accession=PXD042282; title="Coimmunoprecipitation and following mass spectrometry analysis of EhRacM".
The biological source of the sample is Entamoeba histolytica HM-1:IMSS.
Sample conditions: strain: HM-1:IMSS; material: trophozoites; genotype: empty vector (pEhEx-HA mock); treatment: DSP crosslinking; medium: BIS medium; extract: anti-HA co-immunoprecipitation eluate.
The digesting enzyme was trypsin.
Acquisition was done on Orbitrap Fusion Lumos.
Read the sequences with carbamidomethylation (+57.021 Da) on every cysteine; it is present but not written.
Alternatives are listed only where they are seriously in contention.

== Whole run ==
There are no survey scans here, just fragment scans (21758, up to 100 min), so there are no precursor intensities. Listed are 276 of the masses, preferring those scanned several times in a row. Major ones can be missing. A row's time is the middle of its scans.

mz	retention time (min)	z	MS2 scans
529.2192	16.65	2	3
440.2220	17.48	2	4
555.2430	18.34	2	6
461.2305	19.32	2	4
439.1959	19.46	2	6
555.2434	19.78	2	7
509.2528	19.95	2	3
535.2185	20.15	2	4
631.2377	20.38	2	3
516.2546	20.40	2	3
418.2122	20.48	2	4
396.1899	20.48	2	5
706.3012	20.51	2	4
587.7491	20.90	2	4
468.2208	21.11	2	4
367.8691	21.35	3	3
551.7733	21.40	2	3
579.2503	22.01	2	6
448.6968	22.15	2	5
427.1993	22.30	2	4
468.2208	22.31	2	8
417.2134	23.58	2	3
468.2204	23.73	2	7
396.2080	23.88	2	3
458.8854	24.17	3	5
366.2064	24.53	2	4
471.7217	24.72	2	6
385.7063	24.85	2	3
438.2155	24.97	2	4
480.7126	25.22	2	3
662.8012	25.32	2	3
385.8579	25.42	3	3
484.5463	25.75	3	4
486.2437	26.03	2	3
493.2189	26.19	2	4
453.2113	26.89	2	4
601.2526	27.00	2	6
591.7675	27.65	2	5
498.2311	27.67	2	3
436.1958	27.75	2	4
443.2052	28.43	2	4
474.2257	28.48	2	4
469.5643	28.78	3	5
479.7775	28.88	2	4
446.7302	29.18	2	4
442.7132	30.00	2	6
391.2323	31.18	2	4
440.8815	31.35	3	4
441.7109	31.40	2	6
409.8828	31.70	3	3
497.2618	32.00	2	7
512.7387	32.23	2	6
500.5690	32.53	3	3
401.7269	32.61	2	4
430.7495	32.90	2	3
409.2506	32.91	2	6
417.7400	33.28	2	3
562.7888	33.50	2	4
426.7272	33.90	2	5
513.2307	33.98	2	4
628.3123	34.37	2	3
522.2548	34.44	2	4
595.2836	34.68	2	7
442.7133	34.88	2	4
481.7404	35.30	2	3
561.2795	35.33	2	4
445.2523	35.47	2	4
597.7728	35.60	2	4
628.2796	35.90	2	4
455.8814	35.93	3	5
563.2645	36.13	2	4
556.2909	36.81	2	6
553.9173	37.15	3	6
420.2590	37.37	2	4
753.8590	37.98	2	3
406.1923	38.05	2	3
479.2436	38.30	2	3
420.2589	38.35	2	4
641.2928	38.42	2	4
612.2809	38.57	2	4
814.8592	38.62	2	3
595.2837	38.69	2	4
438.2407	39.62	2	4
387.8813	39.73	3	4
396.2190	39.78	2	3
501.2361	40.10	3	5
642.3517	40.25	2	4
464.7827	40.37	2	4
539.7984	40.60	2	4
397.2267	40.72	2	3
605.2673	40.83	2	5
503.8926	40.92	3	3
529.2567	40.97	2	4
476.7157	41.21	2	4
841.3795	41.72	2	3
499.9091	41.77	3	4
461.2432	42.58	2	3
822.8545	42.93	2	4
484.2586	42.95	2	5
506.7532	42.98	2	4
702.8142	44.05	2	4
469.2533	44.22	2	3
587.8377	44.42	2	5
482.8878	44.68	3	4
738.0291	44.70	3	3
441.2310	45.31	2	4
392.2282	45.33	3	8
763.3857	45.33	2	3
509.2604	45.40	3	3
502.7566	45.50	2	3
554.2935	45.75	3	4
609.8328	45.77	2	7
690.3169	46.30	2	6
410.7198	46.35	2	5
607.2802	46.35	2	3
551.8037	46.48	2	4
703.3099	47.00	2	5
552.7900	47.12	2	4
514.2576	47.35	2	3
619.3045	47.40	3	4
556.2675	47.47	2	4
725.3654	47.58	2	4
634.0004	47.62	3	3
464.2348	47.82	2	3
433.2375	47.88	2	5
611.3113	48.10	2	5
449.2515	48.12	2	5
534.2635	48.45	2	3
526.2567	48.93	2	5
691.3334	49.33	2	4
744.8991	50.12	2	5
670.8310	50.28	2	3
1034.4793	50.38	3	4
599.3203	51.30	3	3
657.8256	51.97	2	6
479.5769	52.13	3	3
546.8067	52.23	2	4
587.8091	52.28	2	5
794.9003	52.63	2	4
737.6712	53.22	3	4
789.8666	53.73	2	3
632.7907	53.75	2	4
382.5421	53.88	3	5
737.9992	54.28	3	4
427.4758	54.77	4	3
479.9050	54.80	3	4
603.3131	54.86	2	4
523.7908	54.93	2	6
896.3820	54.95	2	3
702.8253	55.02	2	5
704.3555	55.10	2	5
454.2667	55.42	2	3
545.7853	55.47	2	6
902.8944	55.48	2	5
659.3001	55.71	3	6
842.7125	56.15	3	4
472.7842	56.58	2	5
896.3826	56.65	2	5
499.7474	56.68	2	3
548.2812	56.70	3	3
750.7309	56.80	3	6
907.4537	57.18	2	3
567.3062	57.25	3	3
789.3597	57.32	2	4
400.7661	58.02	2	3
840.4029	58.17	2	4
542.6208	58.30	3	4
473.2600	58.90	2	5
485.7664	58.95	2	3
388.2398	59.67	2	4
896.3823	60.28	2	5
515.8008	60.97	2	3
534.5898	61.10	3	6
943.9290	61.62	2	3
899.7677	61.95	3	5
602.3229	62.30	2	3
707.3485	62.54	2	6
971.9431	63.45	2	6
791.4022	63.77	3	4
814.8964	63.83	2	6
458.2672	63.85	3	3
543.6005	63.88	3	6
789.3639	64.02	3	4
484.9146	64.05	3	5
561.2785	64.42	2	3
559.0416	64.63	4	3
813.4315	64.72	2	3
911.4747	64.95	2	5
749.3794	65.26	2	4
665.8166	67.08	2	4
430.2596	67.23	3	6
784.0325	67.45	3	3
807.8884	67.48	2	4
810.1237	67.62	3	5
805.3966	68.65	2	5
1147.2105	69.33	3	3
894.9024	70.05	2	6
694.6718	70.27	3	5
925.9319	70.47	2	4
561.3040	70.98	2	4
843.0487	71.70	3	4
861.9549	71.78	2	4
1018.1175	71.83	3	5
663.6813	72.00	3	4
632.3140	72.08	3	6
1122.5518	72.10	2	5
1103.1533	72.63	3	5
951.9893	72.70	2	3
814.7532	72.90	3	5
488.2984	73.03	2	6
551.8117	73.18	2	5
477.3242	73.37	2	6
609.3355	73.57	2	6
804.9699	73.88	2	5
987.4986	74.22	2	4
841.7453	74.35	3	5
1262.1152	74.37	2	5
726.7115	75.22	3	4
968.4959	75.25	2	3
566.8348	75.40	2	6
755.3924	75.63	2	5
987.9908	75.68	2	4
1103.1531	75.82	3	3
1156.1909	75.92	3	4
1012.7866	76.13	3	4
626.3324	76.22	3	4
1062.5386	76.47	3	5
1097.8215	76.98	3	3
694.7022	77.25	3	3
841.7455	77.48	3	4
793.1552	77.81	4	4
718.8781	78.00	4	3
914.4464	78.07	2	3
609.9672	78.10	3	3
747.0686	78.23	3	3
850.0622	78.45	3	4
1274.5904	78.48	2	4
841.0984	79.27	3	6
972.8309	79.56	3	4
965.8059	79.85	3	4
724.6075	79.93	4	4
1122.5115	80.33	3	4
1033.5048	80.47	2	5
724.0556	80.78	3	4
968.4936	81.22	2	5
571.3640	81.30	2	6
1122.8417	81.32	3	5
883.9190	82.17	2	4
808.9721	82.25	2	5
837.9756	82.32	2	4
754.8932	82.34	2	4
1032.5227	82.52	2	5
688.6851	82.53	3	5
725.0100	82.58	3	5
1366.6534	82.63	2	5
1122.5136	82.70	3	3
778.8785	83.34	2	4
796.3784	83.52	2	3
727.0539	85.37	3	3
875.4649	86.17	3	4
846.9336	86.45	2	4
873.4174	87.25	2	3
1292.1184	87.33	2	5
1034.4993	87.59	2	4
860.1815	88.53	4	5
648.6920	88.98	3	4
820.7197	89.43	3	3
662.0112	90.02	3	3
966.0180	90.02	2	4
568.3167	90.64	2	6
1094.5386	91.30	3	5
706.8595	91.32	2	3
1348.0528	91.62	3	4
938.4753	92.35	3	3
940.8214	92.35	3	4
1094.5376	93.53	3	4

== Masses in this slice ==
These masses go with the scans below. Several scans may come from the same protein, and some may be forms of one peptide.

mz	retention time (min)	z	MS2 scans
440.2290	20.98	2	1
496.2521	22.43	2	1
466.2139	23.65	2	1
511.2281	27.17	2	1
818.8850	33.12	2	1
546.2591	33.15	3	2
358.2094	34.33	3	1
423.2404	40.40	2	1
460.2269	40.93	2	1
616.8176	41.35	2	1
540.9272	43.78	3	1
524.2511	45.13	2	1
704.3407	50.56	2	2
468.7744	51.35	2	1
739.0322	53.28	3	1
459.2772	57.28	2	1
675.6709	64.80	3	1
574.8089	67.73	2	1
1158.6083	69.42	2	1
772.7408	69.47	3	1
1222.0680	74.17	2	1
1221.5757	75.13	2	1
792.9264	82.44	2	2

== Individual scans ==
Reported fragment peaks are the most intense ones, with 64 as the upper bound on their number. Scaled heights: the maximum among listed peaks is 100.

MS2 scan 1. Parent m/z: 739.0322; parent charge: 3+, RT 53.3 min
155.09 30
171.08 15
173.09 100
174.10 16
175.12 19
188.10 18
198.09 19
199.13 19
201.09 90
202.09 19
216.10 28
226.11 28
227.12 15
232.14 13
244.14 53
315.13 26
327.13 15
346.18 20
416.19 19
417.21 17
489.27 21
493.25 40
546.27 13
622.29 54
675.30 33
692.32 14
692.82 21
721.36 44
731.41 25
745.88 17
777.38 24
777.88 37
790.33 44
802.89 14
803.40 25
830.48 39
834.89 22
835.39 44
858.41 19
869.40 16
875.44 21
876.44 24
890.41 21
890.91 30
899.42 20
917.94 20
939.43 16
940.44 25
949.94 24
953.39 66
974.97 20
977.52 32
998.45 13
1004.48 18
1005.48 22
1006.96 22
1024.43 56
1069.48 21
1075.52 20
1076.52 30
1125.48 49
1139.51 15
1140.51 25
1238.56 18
Peptide call: IINHGPVVM(ox)ITAYDEENQR
Confidence: 0.99
From: Flavin reductase like domain-containing protein (EHI_198610, C4LWQ7)
Marked peaks:
- 175.12: y1
- 489.27: b9^2
- 546.27: y4
- 675.30: y5
- 790.33: y6
- 830.48: b8
- 869.40: y15^2
- 953.39: y7
- 977.52: b9
- 1024.43: y8
- 1125.48: y9
- 1238.56: y10
Further peaks fit a co-eluting peptide: AENTQDGIDKAEAM(ox)VEFNGR/3 at m/z 737.67, with b2 201.09, y2 232.14, y3 346.18, y4 493.25, y5 622.29, y6 721.36, y8 939.43, y10 1139.51

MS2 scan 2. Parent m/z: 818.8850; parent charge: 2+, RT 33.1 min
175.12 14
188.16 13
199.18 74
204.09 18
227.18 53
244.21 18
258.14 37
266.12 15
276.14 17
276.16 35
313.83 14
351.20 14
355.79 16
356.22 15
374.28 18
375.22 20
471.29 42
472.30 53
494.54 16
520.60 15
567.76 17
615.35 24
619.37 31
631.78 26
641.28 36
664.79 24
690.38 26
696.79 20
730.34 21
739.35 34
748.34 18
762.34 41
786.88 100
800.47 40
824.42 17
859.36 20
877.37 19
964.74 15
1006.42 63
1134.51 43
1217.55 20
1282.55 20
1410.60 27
Peptide call: ILEM(ox)KEEEEDVEK
Confidence: 0.99
From: WD domain containing protein (EHI_103410, A0A8U0WQ03)
Marked peaks:
- 199.18: a2
- 227.18: b2
- 258.14: y2-18
- 276.14: int(M(ox)K)
- 276.16: y2
- 356.22: b3
- 375.22: y3
- 567.76: y9^2
- 631.78: b10^2
- 641.28: y10^2
- 696.79: y11-18^2
- 748.34: y6
- 762.34: y12^2
- 786.88: precursor-64^2
- 859.36: y7-18
- 877.37: y7
- 1006.42: y8
- 1134.51: y9
- 1217.55: y10-64
- 1410.60: y11

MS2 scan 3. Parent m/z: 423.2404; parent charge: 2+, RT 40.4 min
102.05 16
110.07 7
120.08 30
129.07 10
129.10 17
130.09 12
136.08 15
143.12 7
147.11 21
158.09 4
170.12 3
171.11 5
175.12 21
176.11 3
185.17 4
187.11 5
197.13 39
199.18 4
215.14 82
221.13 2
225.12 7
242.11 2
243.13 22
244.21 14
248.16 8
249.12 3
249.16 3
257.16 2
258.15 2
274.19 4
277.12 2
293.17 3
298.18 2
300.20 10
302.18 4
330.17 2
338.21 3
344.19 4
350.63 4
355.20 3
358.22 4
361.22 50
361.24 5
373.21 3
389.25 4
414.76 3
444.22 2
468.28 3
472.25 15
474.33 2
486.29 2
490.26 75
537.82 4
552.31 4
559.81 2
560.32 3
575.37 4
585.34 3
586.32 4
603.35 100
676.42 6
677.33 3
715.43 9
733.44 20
Peptide call: EILESVR
Confidence: 0.99
From: Flavin reductase like domain-containing protein (EHI_198610, C4LWQ7)
Marked peaks:
- 102.05: a1
- 158.09: y1-17
- 175.12: y1
- 187.11: int(SV)
- 215.14: a2
- 225.12: b2-18
- 243.13: b2
- 257.16: y2-17
- 274.19: y2
- 293.17: y5-18^2
- 302.18: y5^2
- 330.17: int(LES)
- 338.21: b3-18
- 344.19: y3-17
- 361.22: y3
- 472.25: y4-18
- 490.26: y4
- 585.34: y5-18
- 586.32: y5-17
- 603.35: y5
Further peaks fit a co-eluting peptide: LGTTIITK/2 at m/z 423.77, with y1 147.11, b2 171.11, y2 248.16, y3 361.24, b4 373.21, y4 474.33, b5 486.29, y5 575.37, y6 676.42, y7 733.44

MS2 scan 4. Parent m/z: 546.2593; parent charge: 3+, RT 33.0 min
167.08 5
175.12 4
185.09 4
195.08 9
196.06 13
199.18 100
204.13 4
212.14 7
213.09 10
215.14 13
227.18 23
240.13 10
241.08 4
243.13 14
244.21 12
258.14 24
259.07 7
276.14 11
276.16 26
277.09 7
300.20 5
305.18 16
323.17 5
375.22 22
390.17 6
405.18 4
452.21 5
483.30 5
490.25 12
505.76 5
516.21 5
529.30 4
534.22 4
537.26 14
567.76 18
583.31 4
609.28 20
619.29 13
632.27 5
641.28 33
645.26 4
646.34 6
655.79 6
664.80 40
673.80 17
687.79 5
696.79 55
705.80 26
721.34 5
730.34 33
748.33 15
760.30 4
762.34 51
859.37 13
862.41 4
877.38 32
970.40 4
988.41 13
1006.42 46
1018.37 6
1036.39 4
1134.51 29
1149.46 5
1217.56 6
Same neutral mass as scan 2, in a different charge state and at about the same time. The peaks in common include scan 2's y3, y6, y7, y8, y9, y9^2, y10^2 and y12^2.
Peptide call: ILEM(ox)KEEEEDVEK
Confidence: 0.99
From: WD domain containing protein (EHI_103410, A0A8U0WQ03)
Marked peaks:
- 199.18: a2
- 215.14: int(LE-28)
- 227.18: b2
- 243.13: int(LE)
- 258.14: y2-18
- 259.07: int(EM(ox)-18)
- 276.14: int(M(ox)K)
- 276.16: y2
- 277.09: int(EM(ox))
- 375.22: y3
- 390.17: int(LEM(ox))
- 405.18: int(EM(ox)K)
- 490.25: y4
- 534.22: int(EM(ox)KE)
- 567.76: y9^2
- 609.28: y10-64^2
- 619.29: y5
- 632.27: y10-18^2
- 641.28: y10^2
- 673.80: y11-64^2
- 696.79: y11-18^2
- 705.80: y11^2
- 730.34: y12-64^2
- 748.33: y6
- 762.34: y12^2
- 859.37: y7-18
- 877.38: y7
- 988.41: y8-18
- 1006.42: y8
- 1134.51: y9
- 1217.56: y10-64

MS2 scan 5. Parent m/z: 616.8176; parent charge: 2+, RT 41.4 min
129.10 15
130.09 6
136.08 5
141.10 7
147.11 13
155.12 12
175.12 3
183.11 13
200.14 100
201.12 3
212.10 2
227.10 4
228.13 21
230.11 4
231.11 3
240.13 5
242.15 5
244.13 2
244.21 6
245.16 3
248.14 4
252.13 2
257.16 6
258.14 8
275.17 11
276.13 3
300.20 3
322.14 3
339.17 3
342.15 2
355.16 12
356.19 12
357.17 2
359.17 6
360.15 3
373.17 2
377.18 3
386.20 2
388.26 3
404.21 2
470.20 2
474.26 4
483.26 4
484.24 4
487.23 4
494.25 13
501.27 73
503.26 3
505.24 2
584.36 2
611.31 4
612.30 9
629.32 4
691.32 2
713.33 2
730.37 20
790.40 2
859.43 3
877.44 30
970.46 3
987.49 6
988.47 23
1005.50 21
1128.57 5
Peptide call: NIQFTQPEQK
Confidence: 0.99
From: WD domain containing protein (EHI_103410, A0A8U0WQ03)
Marked peaks:
- 129.10: y1-18
- 130.09: y1-17
- 147.11: y1
- 200.14: a2
- 212.10: int(TQ-18)
- 227.10: int(PE)
- 228.13: b2
- 230.11: int(TQ)
- 242.15: int(IQ)
- 248.14: int(QF-28)
- 257.16: y2-18
- 258.14: y2-17
- 275.17: y2
- 276.13: int(QF)
- 339.17: b3-17
- 355.16: int(QPE)
- 356.19: b3
- 357.17: y6-17^2
- 359.17: int(QFT-18)
- 377.18: int(QFT)
- 386.20: y3-18
- 404.21: y3
- 483.26: y4-18
- 484.24: y4-17
- 494.25: y8-18^2
- 501.27: y4
- 503.26: b4
- 505.24: int(QFTQ)
- 611.31: y5-18
- 612.30: y5-17
- 629.32: y5
- 730.37: y6
- 859.43: y7-18
- 877.44: y7
- 987.49: y8-18
- 988.47: y8-17
- 1005.50: y8

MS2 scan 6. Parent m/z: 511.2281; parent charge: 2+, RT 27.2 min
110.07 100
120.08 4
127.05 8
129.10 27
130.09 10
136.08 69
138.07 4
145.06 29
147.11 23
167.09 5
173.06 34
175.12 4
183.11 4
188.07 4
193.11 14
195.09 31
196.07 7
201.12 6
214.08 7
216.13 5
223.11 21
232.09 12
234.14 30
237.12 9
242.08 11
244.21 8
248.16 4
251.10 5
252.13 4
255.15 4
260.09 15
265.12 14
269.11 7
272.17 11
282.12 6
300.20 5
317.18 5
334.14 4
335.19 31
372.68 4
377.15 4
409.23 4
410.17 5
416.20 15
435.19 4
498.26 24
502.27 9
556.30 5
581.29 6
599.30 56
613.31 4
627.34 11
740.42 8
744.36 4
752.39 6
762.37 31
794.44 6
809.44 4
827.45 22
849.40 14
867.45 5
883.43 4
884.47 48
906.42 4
Peptide call: DGSYTYTSK
Confidence: 0.99
From: Flavin reductase like domain-containing protein (EHI_198610, C4LWQ7)
Marked peaks:
- 129.10: y1-18
- 130.09: y1-17
- 136.08: immonium Y
- 145.06: a2
- 147.11: y1
- 173.06: b2
- 216.13: y2-18
- 223.11: int(SY-28)
- 232.09: a3
- 234.14: y2
- 237.12: int(YT-28)
- 242.08: b3-18
- 251.10: int(SY)
- 260.09: b3
- 265.12: int(YT)
- 317.18: y3-18
- 335.19: y3
- 372.68: y6-18^2
- 416.20: y7-18^2
- 498.26: y4
- 581.29: y5-18
- 599.30: y5
- 744.36: y6-18
- 762.37: y6
- 849.40: y7
- 906.42: y8

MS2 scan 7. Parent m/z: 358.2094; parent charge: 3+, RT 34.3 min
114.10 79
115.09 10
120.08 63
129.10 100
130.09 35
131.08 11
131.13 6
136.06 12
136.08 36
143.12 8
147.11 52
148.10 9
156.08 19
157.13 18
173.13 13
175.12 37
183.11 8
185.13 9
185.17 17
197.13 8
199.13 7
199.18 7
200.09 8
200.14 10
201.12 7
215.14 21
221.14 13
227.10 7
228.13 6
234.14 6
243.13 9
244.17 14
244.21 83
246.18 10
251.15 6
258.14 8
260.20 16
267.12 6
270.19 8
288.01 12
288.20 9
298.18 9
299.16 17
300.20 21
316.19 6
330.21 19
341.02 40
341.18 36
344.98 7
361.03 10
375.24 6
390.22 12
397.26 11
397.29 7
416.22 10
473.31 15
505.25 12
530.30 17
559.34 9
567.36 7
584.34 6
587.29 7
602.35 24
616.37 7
Peptide call: FKETGLHLK
Confidence: 0.90
From: Flavin reductase like domain-containing protein (EHI_198610, C4LWQ7)
Marked peaks:
- 120.08: immonium F
- 129.10: y1-18
- 130.09: y1-17
- 147.11: y1
- 199.13: y3^2
- 260.20: y2
- 390.22: y7-18^2
- 397.26: y3
- 567.36: y5

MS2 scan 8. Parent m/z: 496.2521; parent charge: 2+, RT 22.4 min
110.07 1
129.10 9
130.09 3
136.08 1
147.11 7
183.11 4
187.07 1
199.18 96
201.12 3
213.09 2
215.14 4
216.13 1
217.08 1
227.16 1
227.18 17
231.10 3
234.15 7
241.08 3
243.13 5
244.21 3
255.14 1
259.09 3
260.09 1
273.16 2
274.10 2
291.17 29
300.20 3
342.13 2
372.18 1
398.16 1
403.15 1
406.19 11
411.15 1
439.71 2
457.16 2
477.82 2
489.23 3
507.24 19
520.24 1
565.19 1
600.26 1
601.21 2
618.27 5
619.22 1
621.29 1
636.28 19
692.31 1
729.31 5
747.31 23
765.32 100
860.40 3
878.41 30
Peptide call: IIEETDGSK
Confidence: 0.99
From: Flavin reductase like domain-containing protein (EHI_198610, C4LWQ7)
Marked peaks:
- 129.10: y1-18
- 130.09: y1-17
- 147.11: y1
- 199.18: a2
- 213.09: int(ET-18)
- 215.14: int(IE-28)
- 216.13: y2-18
- 217.08: int(TD)
- 227.18: b2
- 231.10: int(ET)
- 234.15: y2
- 241.08: int(EE-18)
- 243.13: int(IE)
- 259.09: int(EE)
- 260.09: int(DGS)
- 273.16: y3-18
- 274.10: int(TDG)
- 291.17: y3
- 372.18: int(IEE)
- 406.19: y4
- 439.71: y8^2
- 489.23: y5-18
- 507.24: y5
- 618.27: y6-18
- 636.28: y6
- 747.31: y7-18
- 765.32: y7
- 860.40: y8-18
- 878.41: y8

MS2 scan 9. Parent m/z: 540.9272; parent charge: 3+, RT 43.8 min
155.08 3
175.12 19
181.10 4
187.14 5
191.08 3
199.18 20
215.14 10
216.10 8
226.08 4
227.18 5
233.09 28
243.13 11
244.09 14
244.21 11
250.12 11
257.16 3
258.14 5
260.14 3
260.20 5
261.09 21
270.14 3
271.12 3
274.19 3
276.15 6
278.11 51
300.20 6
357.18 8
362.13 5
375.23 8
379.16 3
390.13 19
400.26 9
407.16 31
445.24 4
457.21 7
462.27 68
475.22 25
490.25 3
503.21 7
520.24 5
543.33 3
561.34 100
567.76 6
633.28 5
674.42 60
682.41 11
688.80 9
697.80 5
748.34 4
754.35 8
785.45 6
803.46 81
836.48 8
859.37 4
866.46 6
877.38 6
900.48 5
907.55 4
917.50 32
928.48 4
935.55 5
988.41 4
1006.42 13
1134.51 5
Relative to scan 2, the neutral mass is about 16.00 Da lighter. Shared peaks include scan 2's b2, y2, y6, y7, y8, y9 and y9^2. Shifted by that mass, divided by the ion's charge: that scan's y10^2 to 633.28, y12^2 to 754.35.
Peptide call: ILEMKEEEEDVEK
Confidence: 0.90
From: WD domain containing protein (EHI_103410, A0A8U0WQ03)
Marked peaks:
- 199.18: a2
- 227.18: b2
- 258.14: y2-18
- 276.15: y2
- 490.25: y4
- 567.76: y9^2
- 633.28: y10^2
- 688.80: y11-18^2
- 697.80: y11^2
- 748.34: y6
- 754.35: y12^2
- 859.37: y7-18
- 877.38: y7
- 988.41: y8-18
- 1006.42: y8
- 1134.51: y9
Further peaks fit a co-eluting peptide: YNELVSTVR/2 at m/z 540.79, with y1 175.12, y2 274.19, b2 278.11, y3 375.23, b3 407.16, y4 462.27, b4 520.24, y5 561.34, y6 674.42, y7 803.46, y8 917.50

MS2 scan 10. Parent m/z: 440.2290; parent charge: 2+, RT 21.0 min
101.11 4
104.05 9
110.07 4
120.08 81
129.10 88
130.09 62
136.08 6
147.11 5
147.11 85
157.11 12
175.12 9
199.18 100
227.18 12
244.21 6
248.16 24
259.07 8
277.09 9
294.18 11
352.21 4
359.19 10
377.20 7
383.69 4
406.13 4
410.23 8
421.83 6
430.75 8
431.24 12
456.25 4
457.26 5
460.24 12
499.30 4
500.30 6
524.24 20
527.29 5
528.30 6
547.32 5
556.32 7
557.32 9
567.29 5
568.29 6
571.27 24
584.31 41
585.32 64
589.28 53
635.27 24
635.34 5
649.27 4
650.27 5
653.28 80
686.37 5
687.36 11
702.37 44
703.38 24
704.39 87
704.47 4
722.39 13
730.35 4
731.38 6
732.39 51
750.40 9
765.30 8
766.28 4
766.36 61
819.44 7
Peptide call: IIEM(ox)ETK
Confidence: 0.90
Close rivals: LLEM(ox)ETK, 0.05
From: WD domain containing protein (EHI_103410, A0A8U0WQ03)
Marked peaks under the best match:
- 101.11: immonium K
- 104.05: immonium M
- 129.10: y1-18
- 130.09: y1-17
- 147.11: y1
- 199.18: a2
- 227.18: b2
- 248.16: y2
- 359.19: y3-18
- 377.20: y3
- 383.69: y6^2
- 406.13: int(EM(ox)E)
- 460.24: y4-64
- 524.24: y4
- 589.28: y5-64
- 635.27: y5-18
- 653.28: y5
- 702.37: y6-64
- 766.36: y6
Further peaks fit a co-eluting peptide: RPTTAGFK/2 at m/z 439.25, with y2 294.18, b4 456.25, b5 527.29, b6 584.31, b7 731.38

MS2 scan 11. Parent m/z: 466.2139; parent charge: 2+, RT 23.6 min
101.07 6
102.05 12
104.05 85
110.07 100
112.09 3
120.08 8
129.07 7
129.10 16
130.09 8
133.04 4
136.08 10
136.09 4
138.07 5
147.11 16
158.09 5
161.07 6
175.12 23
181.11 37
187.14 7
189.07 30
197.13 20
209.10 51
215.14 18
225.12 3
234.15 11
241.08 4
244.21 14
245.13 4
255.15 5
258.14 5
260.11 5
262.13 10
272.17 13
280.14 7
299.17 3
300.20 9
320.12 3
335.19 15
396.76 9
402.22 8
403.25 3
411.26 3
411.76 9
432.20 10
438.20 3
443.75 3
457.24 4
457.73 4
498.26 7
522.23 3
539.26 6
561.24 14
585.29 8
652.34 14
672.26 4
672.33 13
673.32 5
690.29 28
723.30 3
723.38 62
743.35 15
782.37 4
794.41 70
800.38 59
Peptide call: MGASSYTSK
Confidence: 0.99
From: Flavin reductase like domain-containing protein (EHI_198610, C4LWQ7)
Marked peaks:
- 104.05: immonium M
- 129.10: y1-18
- 130.09: y1-17
- 136.08: immonium Y
- 147.11: y1
- 161.07: a2
- 189.07: b2
- 234.15: y2
- 260.11: b3
- 335.19: y3
- 498.26: y4
- 585.29: y5
- 743.35: y7
- 782.37: y8-18
- 800.38: y8

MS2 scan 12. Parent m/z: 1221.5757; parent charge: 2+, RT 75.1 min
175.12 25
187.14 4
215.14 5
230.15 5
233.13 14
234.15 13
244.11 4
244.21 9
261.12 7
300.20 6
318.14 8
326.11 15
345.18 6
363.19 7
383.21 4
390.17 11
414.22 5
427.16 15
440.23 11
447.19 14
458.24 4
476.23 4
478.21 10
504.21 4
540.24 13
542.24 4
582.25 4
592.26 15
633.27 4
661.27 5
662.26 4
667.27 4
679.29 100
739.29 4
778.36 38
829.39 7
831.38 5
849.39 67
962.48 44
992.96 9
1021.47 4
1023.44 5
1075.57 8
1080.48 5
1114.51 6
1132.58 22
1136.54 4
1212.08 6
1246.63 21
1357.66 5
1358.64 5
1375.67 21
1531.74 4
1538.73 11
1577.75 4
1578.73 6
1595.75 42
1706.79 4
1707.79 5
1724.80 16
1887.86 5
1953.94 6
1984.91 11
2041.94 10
Peptide call: LTWGPYEGYENGIIAVSNDESK
Confidence: 0.99
From: WD domain containing protein (EHI_103410, A0A8U0WQ03)
Marked peaks:
- 187.14: a2
- 215.14: b2
- 233.13: int(PY-28)
- 234.15: y2
- 244.11: int(WG)
- 261.12: int(PY)
- 318.14: int(GPY)
- 345.18: y3-18
- 363.19: y3
- 383.21: b3-18
- 390.17: int(PYE)
- 440.23: b4-18
- 447.19: int(GPYE)
- 458.24: b4
- 478.21: y4
- 592.26: y5
- 662.26: y6-17
- 679.29: y6
- 739.29: int(PYEGYE)
- 778.36: y7
- 829.39: b7-18
- 831.38: y8-18
- 849.39: y8
- 962.48: y9
- 992.96: y18^2
- 1021.47: y19^2
- 1075.57: y10
- 1114.51: y20^2
- 1132.58: y11
- 1246.63: y12
- 1357.66: y13-18
- 1358.64: y13-17
- 1375.67: y13
- 1538.73: y14
- 1577.75: y15-18
- 1578.73: y15-17
- 1595.75: y15
- 1706.79: y16-18
- 1707.79: y16-18+i
- 1724.80: y16
- 1887.86: y17
- 1984.91: y18
- 2041.94: y19

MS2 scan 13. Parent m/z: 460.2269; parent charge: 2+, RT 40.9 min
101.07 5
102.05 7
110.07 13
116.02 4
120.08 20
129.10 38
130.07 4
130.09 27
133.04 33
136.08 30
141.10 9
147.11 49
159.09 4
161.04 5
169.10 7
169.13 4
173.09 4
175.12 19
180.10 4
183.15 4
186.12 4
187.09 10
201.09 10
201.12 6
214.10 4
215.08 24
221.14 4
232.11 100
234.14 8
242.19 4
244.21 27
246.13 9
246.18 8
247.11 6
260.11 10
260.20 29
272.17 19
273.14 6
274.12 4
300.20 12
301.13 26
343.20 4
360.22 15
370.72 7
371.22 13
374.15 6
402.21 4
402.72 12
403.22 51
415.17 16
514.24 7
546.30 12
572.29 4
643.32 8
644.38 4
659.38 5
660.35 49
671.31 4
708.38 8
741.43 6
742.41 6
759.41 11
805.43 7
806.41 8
Peptide call: CVNWNVK
Confidence: 0.99
From: WD domain containing protein (EHI_103410, A0A8U0WQ03)
Marked peaks:
- 129.10: y1-18
- 130.09: y1-17
- 133.04: a1
- 147.11: y1
- 159.09: immonium W
- 232.11: a2
- 246.18: y2
- 260.11: b2
- 343.20: y3-17
- 360.22: y3
- 374.15: b3
- 415.17: int(NWN)
- 514.24: int(VNWN)
- 546.30: y4
- 643.32: y5-17
- 660.35: y5
- 759.41: y6

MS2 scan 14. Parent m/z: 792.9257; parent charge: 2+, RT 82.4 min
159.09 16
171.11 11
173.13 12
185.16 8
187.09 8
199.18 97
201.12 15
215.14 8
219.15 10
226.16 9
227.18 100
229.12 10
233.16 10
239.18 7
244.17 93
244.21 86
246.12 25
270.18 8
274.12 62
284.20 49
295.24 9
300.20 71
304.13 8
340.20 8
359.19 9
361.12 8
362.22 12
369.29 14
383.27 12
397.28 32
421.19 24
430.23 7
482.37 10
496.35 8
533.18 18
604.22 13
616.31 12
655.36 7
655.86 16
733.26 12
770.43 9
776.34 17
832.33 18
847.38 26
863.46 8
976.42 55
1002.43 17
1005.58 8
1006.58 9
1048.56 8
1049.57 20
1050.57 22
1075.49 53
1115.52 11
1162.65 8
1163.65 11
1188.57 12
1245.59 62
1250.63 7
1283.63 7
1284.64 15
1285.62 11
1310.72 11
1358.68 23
Peptide call: LLIGLVEACWADPK
Confidence: 0.99
From: Flavin reductase like domain-containing protein (EHI_198610, C4LWQ7)
Marked peaks:
- 159.09: immonium W
- 171.11: int(IG)
- 199.18: a2
- 201.12: int(VE-28)
- 226.16: y2-18
- 227.18: b2
- 229.12: int(VE)
- 244.17: y2
- 270.18: int(GLV)
- 284.20: int(LIG)
- 359.19: y3
- 361.12: int(EAC)
- 369.29: a4
- 383.27: int(IGLV)
- 397.28: b4
- 430.23: y4
- 533.18: int(CWAD)
- 616.31: y5
- 776.34: y6
- 847.38: y7
- 976.42: y8
- 1075.49: y9
- 1188.57: y10
- 1245.59: y11
- 1358.68: y12

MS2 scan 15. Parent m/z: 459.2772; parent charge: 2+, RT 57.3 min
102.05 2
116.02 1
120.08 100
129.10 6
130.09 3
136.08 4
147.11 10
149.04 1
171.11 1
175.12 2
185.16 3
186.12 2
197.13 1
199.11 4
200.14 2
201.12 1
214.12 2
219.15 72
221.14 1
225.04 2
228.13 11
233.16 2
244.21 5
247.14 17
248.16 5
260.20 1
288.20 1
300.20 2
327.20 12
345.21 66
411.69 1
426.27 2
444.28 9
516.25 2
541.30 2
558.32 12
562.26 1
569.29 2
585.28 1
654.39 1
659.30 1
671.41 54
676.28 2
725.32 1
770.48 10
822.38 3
Peptide call: FVINVPTK
Confidence: 0.99
From: Flavin reductase like domain-containing protein (EHI_198610, C4LWQ7)
Marked peaks:
- 120.08: immonium F
- 129.10: y1-18
- 130.09: y1-17
- 147.11: y1
- 171.11: int(PT-28)
- 186.12: int(NV-28)
- 197.13: int(VP)
- 199.11: int(PT)
- 200.14: int(IN-28)
- 214.12: int(NV)
- 219.15: a2
- 228.13: int(IN)
- 247.14: b2
- 248.16: y2
- 327.20: y3-18
- 345.21: y3
- 426.27: y4-18
- 444.28: y4
- 541.30: y5-17
- 558.32: y5
- 654.39: y6-17
- 671.41: y6
- 770.48: y7

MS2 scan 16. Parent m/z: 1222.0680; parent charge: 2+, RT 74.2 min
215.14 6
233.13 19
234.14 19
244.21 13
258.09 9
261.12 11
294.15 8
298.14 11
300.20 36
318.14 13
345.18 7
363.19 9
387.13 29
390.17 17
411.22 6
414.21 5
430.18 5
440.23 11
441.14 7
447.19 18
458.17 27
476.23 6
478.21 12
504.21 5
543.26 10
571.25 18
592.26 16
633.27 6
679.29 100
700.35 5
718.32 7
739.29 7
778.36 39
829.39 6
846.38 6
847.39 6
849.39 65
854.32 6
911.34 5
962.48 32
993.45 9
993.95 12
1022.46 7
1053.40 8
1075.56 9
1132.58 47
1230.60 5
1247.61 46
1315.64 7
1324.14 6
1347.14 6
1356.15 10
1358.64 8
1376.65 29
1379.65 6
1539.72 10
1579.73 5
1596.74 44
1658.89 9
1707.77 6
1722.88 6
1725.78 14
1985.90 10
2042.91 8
Against scan 12, this peptide measures about 0.98 Da heavier. The peaks in common include scan 12's y4, y5, y6, y7, y8, y9, y10 and y11. Shifted by that mass: scan 12's y12 to 1247.61, y13 to 1376.65, y14 to 1539.72, y15 to 1596.74, y16 to 1725.78.
Peptide call: LTWGPYEGYEN(deam)GIIAVSNDESK
Confidence: 0.99
From: WD domain containing protein (EHI_103410, A0A8U0WQ03)
Marked peaks:
- 215.14: b2
- 233.13: int(PY-28)
- 234.14: y2
- 261.12: int(PY)
- 318.14: int(GPY)
- 345.18: y3-18
- 363.19: y3
- 390.17: int(PYE)
- 440.23: b4-18
- 447.19: int(GPYE)
- 478.21: y4
- 592.26: y5
- 679.29: y6
- 700.35: b6-18
- 739.29: int(PYEGYE)
- 778.36: y7
- 829.39: b7-18
- 847.39: b7
- 849.39: y8
- 962.48: y9
- 993.45: y18^2
- 993.95: y18^2+i
- 1075.56: y10
- 1132.58: y11
- 1247.61: y12
- 1358.64: y13-18
- 1376.65: y13
- 1539.72: y14
- 1596.74: y15
- 1707.77: y16-18
- 1725.78: y16
- 1985.90: y18
- 2042.91: y19

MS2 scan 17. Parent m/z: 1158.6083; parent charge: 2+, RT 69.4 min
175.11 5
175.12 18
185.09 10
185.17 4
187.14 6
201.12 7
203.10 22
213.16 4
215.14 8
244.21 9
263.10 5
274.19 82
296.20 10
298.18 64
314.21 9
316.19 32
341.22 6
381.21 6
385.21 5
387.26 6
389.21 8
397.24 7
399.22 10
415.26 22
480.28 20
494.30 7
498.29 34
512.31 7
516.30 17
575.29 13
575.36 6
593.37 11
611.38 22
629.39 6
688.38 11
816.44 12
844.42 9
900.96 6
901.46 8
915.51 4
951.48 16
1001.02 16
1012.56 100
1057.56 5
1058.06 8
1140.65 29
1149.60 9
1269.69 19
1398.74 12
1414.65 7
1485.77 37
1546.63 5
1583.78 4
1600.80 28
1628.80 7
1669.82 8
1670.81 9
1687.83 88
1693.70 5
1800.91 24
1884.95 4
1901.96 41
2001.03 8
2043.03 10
Peptide call: TTIVTISDSEEKPVQLWDVR
Confidence: 0.99
From: WD domain containing protein (EHI_103410, A0A8U0WQ03)
Marked peaks:
- 175.11: a2
- 175.12: y1
- 185.09: b2-18
- 185.17: int(IV-28)
- 187.14: int(TI-28)
- 201.12: int(VT)
- 203.10: b2
- 213.16: int(IV)
- 215.14: int(TI)
- 274.19: y2
- 296.20: int(TIV-18)
- 298.18: b3-18
- 314.21: int(TIV)
- 316.19: b3
- 341.22: int(VQL)
- 387.26: a4
- 389.21: y3
- 397.24: b4-18
- 415.26: b4
- 498.29: b5-18
- 516.30: b5
- 575.29: y4
- 611.38: b6-18
- 629.39: b6
- 688.38: y5
- 816.44: y6
- 844.42: y14^2
- 900.96: y15^2
- 901.46: y15^2+i
- 915.51: y7
- 951.48: y16^2
- 1001.02: y17^2
- 1012.56: y8
- 1057.56: y18^2
- 1058.06: y18^2+i
- 1140.65: y9
- 1149.60: precursor-18^2
- 1269.69: y10
- 1398.74: y11
- 1485.77: y12
- 1583.78: y13-17
- 1600.80: y13
- 1669.82: y14-18
- 1670.81: y14-17
- 1687.83: y14
- 1800.91: y15
- 1884.95: y16-17
- 1901.96: y16
- 2001.03: y17
- 2043.03: b18

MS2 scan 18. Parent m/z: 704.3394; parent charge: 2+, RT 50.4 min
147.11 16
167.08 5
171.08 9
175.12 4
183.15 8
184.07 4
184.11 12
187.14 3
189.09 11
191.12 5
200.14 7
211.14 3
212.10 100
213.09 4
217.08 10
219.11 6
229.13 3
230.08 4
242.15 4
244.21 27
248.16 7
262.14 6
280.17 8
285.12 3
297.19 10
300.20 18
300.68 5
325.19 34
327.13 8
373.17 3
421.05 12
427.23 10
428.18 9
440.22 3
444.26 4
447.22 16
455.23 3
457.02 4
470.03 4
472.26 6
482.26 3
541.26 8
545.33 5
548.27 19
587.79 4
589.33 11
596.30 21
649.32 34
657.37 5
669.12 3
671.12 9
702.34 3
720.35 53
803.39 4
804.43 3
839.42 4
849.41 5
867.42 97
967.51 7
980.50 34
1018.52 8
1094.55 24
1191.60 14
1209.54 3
Peptide call: TDPNIFATTGQDK
Confidence: 0.99
From: WD domain containing protein (EHI_103410, A0A8U0WQ03)
Marked peaks:
- 147.11: y1
- 184.11: int(PN-28)
- 189.09: a2
- 191.12: int(FA-28)
- 212.10: int(PN)
- 213.09: int(DP)
- 217.08: b2
- 219.11: int(FA)
- 262.14: y2
- 325.19: int(PNI)
- 327.13: int(DPN)
- 373.17: y3-17
- 428.18: b4
- 440.22: int(DPNI)
- 447.22: y4
- 472.26: int(PNIF)
- 541.26: b5
- 548.27: y5
- 587.79: y11-17^2
- 596.30: y11^2
- 649.32: y6
- 702.34: y7-18
- 720.35: y7
- 849.41: y8-18
- 867.42: y8
- 980.50: y9
- 1094.55: y10
- 1191.60: y11

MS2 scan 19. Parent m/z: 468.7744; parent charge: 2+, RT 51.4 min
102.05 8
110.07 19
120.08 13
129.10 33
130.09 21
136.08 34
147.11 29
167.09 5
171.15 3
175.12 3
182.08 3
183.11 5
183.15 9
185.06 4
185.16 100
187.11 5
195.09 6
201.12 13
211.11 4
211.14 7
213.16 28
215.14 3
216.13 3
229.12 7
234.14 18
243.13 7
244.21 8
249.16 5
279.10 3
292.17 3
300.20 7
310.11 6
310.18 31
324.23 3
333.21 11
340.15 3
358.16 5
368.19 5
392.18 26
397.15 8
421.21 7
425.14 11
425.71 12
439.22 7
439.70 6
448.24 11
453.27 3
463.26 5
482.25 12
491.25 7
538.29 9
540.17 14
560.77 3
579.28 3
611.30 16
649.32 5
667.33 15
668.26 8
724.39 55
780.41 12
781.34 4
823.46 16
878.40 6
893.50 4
Peptide call: IVLYDVSK
Confidence: 0.99
From: WD domain containing protein (EHI_103410, A0A8U0WQ03)
Marked peaks:
- 129.10: y1-18
- 130.09: y1-17
- 136.08: immonium Y
- 147.11: y1
- 185.16: a2
- 187.11: int(VS)
- 213.16: b2
- 216.13: y2-18
- 234.14: y2
- 279.10: int(YD)
- 333.21: y3
- 392.18: int(LYD)
- 448.24: y4
- 491.25: int(VLYD)
- 611.30: y5
- 724.39: y6
- 823.46: y7
Further peaks fit a co-eluting peptide: VIDDGHDKPLIEVEYK/4 at m/z 468.25, with y2 310.18, y3 439.22, y4 538.29, y5 667.33, y6 780.41, y7 893.50

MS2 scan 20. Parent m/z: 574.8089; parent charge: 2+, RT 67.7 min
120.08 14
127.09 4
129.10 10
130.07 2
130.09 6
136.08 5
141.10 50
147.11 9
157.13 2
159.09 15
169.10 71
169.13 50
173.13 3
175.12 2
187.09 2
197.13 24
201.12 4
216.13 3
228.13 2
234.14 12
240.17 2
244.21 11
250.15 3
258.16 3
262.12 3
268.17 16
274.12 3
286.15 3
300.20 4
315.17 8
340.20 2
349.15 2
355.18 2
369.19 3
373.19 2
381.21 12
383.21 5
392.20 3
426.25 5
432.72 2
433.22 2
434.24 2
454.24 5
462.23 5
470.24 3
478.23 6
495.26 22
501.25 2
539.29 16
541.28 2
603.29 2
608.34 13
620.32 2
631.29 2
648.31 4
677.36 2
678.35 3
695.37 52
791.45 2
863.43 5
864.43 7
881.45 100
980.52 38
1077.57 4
Peptide call: APVWSINFSK
Confidence: 0.99
From: WD domain containing protein (EHI_103410, A0A8U0WQ03)
Marked peaks:
- 120.08: immonium F
- 129.10: y1-18
- 130.09: y1-17
- 141.10: a2
- 147.11: y1
- 159.09: immonium W
- 169.10: b2
- 169.13: int(PV-28)
- 173.13: int(SI-28)
- 197.13: int(PV)
- 201.12: int(SI)
- 216.13: y2-18
- 228.13: int(IN)
- 234.14: y2
- 240.17: a3
- 250.15: b3-18
- 258.16: int(VW-28)
- 262.12: int(NF)
- 268.17: b3
- 274.12: int(WS)
- 286.15: int(VW)
- 315.17: int(SIN)
- 349.15: int(NFS)
- 355.18: int(VWS-18)
- 373.19: int(VWS)
- 381.21: y3
- 383.21: int(PVW)
- 426.25: a4
- 432.72: y7-17^2
- 433.22: y7-17^2+i
- 454.24: b4
- 462.23: int(SINF)
- 470.24: int(PVWS)
- 478.23: y4-17
- 495.26: y4
- 501.25: int(WSIN)
- 539.29: y9^2
- 541.28: b5
- 608.34: y5
- 677.36: y6-18
- 678.35: y6-17
- 695.37: y6
- 863.43: y7-18
- 864.43: y7-17
- 881.45: y7
- 980.52: y8
- 1077.57: y9

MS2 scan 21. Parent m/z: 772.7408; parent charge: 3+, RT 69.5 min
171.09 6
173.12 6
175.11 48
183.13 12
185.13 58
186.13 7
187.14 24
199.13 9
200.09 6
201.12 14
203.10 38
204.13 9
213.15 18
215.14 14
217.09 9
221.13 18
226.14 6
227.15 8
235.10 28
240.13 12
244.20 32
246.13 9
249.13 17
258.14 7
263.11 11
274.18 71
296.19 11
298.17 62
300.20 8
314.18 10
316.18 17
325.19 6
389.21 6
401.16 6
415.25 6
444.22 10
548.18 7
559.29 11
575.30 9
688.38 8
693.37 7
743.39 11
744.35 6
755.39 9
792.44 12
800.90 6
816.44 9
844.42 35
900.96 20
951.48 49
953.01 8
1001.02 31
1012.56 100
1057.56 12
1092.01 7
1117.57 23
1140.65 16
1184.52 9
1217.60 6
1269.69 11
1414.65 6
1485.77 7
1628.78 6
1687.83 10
Same neutral mass as scan 17, at another charge and at about the same time. Shared peaks include that scan's y10, y12, y14, y14^2, y15^2, y16^2, y17^2 and y18^2.
Peptide call: TTIVTISDSEEKPVQLWDVR
Confidence: 0.99
From: WD domain containing protein (EHI_103410, A0A8U0WQ03)
Marked peaks:
- 203.10: b2
- 215.14: int(TI)
- 240.13: int(EK-18)
- 258.14: int(EK)
- 274.18: y2
- 298.17: b3-18
- 316.18: b3
- 389.21: y3
- 575.30: y4
- 688.38: y5
- 743.39: y12^2
- 800.90: y13^2
- 816.44: y6
- 844.42: y14^2
- 900.96: y15^2
- 951.48: y16^2
- 1001.02: y17^2
- 1012.56: y8
- 1057.56: y18^2
- 1140.65: y9
- 1269.69: y10
- 1485.77: y12
- 1687.83: y14

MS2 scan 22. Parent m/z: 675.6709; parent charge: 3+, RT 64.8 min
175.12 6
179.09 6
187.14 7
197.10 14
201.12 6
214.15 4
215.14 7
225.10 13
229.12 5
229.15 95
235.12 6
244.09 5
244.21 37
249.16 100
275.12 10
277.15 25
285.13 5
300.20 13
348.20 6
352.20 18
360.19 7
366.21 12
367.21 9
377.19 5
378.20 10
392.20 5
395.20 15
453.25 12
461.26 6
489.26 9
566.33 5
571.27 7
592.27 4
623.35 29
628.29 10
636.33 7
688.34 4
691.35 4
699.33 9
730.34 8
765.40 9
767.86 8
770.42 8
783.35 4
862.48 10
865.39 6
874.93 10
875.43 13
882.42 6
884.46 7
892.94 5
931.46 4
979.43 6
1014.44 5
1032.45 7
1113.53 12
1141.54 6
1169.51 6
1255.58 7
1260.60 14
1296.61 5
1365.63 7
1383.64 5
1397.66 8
Peptide call: YLTLHHFGGDNFGISHPL
Confidence: 0.99
From: Flavin reductase like domain-containing protein (EHI_198610, C4LWQ7)
Marked peaks:
- 187.14: int(LT-28)
- 197.10: int(SH-28)
- 201.12: int(IS)
- 215.14: int(LT)
- 225.10: int(SH)
- 229.15: y2
- 235.12: int(HP)
- 249.16: a2
- 275.12: int(HH)
- 277.15: b2
- 285.13: int(HF)
- 348.20: y3-18
- 352.20: int(TLH)
- 360.19: b3-18
- 366.21: y3
- 378.20: b3
- 395.20: int(GISH)
- 453.25: y4
- 489.26: int(TLHH)
- 566.33: y5
- 571.27: b10^2
- 623.35: y6
- 628.29: b11^2
- 699.33: y13^2
- 730.34: b13^2
- 765.40: b6
- 767.86: y14^2
- 770.42: y7
- 874.93: y16^2
- 875.43: y16^2+i
- 884.46: y8
- 931.46: y17^2
- 1113.53: y11
- 1141.54: b10
- 1255.58: b11
- 1260.60: y12
- 1397.66: y13

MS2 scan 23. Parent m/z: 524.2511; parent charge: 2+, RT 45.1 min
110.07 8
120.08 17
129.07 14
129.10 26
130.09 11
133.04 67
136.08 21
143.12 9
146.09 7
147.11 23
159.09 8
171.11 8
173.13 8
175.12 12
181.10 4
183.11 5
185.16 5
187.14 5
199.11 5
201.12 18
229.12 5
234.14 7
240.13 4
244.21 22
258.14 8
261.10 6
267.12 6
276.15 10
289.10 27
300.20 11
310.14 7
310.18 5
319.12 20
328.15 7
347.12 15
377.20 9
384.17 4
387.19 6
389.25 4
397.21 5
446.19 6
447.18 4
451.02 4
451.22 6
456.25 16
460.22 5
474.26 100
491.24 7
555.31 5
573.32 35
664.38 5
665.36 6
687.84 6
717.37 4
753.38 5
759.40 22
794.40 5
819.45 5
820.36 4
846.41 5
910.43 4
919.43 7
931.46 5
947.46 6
Peptide call: GACWVPTEK
Confidence: 0.99
From: WD domain containing protein (EHI_103410, A0A8U0WQ03)
Marked peaks:
- 129.07: b2
- 129.10: y1-18
- 130.09: y1-17
- 133.04: immonium C(cam)
- 147.11: y1
- 159.09: immonium W
- 171.11: int(PT-28)
- 181.10: int(PT-18)
- 199.11: int(PT)
- 229.12: y4-17^2
- 258.14: y2-18
- 261.10: a3
- 276.15: y2
- 289.10: b3
- 310.14: int(PTE-18)
- 319.12: int(CW-28)
- 328.15: int(PTE)
- 347.12: int(CW)
- 377.20: y3
- 446.19: int(CWV)
- 451.22: y7-18^2
- 456.25: y4-18
- 460.22: y7^2
- 474.26: y4
- 555.31: y5-18
- 573.32: y5
- 759.40: y6
- 919.43: y7

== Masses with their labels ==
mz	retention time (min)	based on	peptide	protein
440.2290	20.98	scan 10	IIEM(ox)ETK	WD domain containing protein (A0A8U0WQ03)
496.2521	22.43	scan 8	IIEETDGSK	Flavin reductase like domain-containing protein (C4LWQ7)
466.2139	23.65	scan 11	MGASSYTSK	Flavin reductase like domain-containing protein (C4LWQ7)
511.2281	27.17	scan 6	DGSYTYTSK	Flavin reductase like domain-containing protein (C4LWQ7)
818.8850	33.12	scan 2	ILEM(ox)KEEEEDVEK	WD domain containing protein (A0A8U0WQ03)
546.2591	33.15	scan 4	ILEM(ox)KEEEEDVEK	WD domain containing protein (A0A8U0WQ03)
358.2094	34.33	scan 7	FKETGLHLK	Flavin reductase like domain-containing protein (C4LWQ7)
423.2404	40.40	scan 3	EILESVR	Flavin reductase like domain-containing protein (C4LWQ7)
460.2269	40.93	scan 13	CVNWNVK	WD domain containing protein (A0A8U0WQ03)
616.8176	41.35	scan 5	NIQFTQPEQK	WD domain containing protein (A0A8U0WQ03)
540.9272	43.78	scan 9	ILEMKEEEEDVEK	WD domain containing protein (A0A8U0WQ03)
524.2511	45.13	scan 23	GACWVPTEK	WD domain containing protein (A0A8U0WQ03)
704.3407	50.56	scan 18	TDPNIFATTGQDK	WD domain containing protein (A0A8U0WQ03)
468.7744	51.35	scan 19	IVLYDVSK	WD domain containing protein (A0A8U0WQ03)
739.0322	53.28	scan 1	IINHGPVVM(ox)ITAYDEENQR	Flavin reductase like domain-containing protein (C4LWQ7)
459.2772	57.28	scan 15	FVINVPTK	Flavin reductase like domain-containing protein (C4LWQ7)
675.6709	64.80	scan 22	YLTLHHFGGDNFGISHPL	Flavin reductase like domain-containing protein (C4LWQ7)
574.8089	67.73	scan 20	APVWSINFSK	WD domain containing protein (A0A8U0WQ03)
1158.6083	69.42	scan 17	TTIVTISDSEEKPVQLWDVR	WD domain containing protein (A0A8U0WQ03)
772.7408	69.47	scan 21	TTIVTISDSEEKPVQLWDVR	WD domain containing protein (A0A8U0WQ03)
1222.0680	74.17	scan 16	LTWGPYEGYEN(deam)GIIAVSNDESK	WD domain containing protein (A0A8U0WQ03)
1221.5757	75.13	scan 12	LTWGPYEGYENGIIAVSNDESK	WD domain containing protein (A0A8U0WQ03)
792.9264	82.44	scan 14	LLIGLVEACWADPK	Flavin reductase like domain-containing protein (C4LWQ7)

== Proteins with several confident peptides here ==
- Scans 1, 3, 6, 7, 8, 11, 14, 15 and 22: 9 peptides of Flavin reductase like domain-containing protein (EHI_198610, C4LWQ7). These scans cover residues 14-32, 53-61, 69-83, 96-104, 130-152, 156-164 and 169-186 of its 186 residues.
- Scans 2, 4, 5, 9, 10, 12, 13, 16, 17, 18, 19, 20, 21 and 23: 10 peptides of WD domain containing protein (EHI_103410, A0A8U0WQ03). These scans cover residues 65-107, 110-116, 150-159, 166-172, 210-238 and 252-274 of its 998 residues.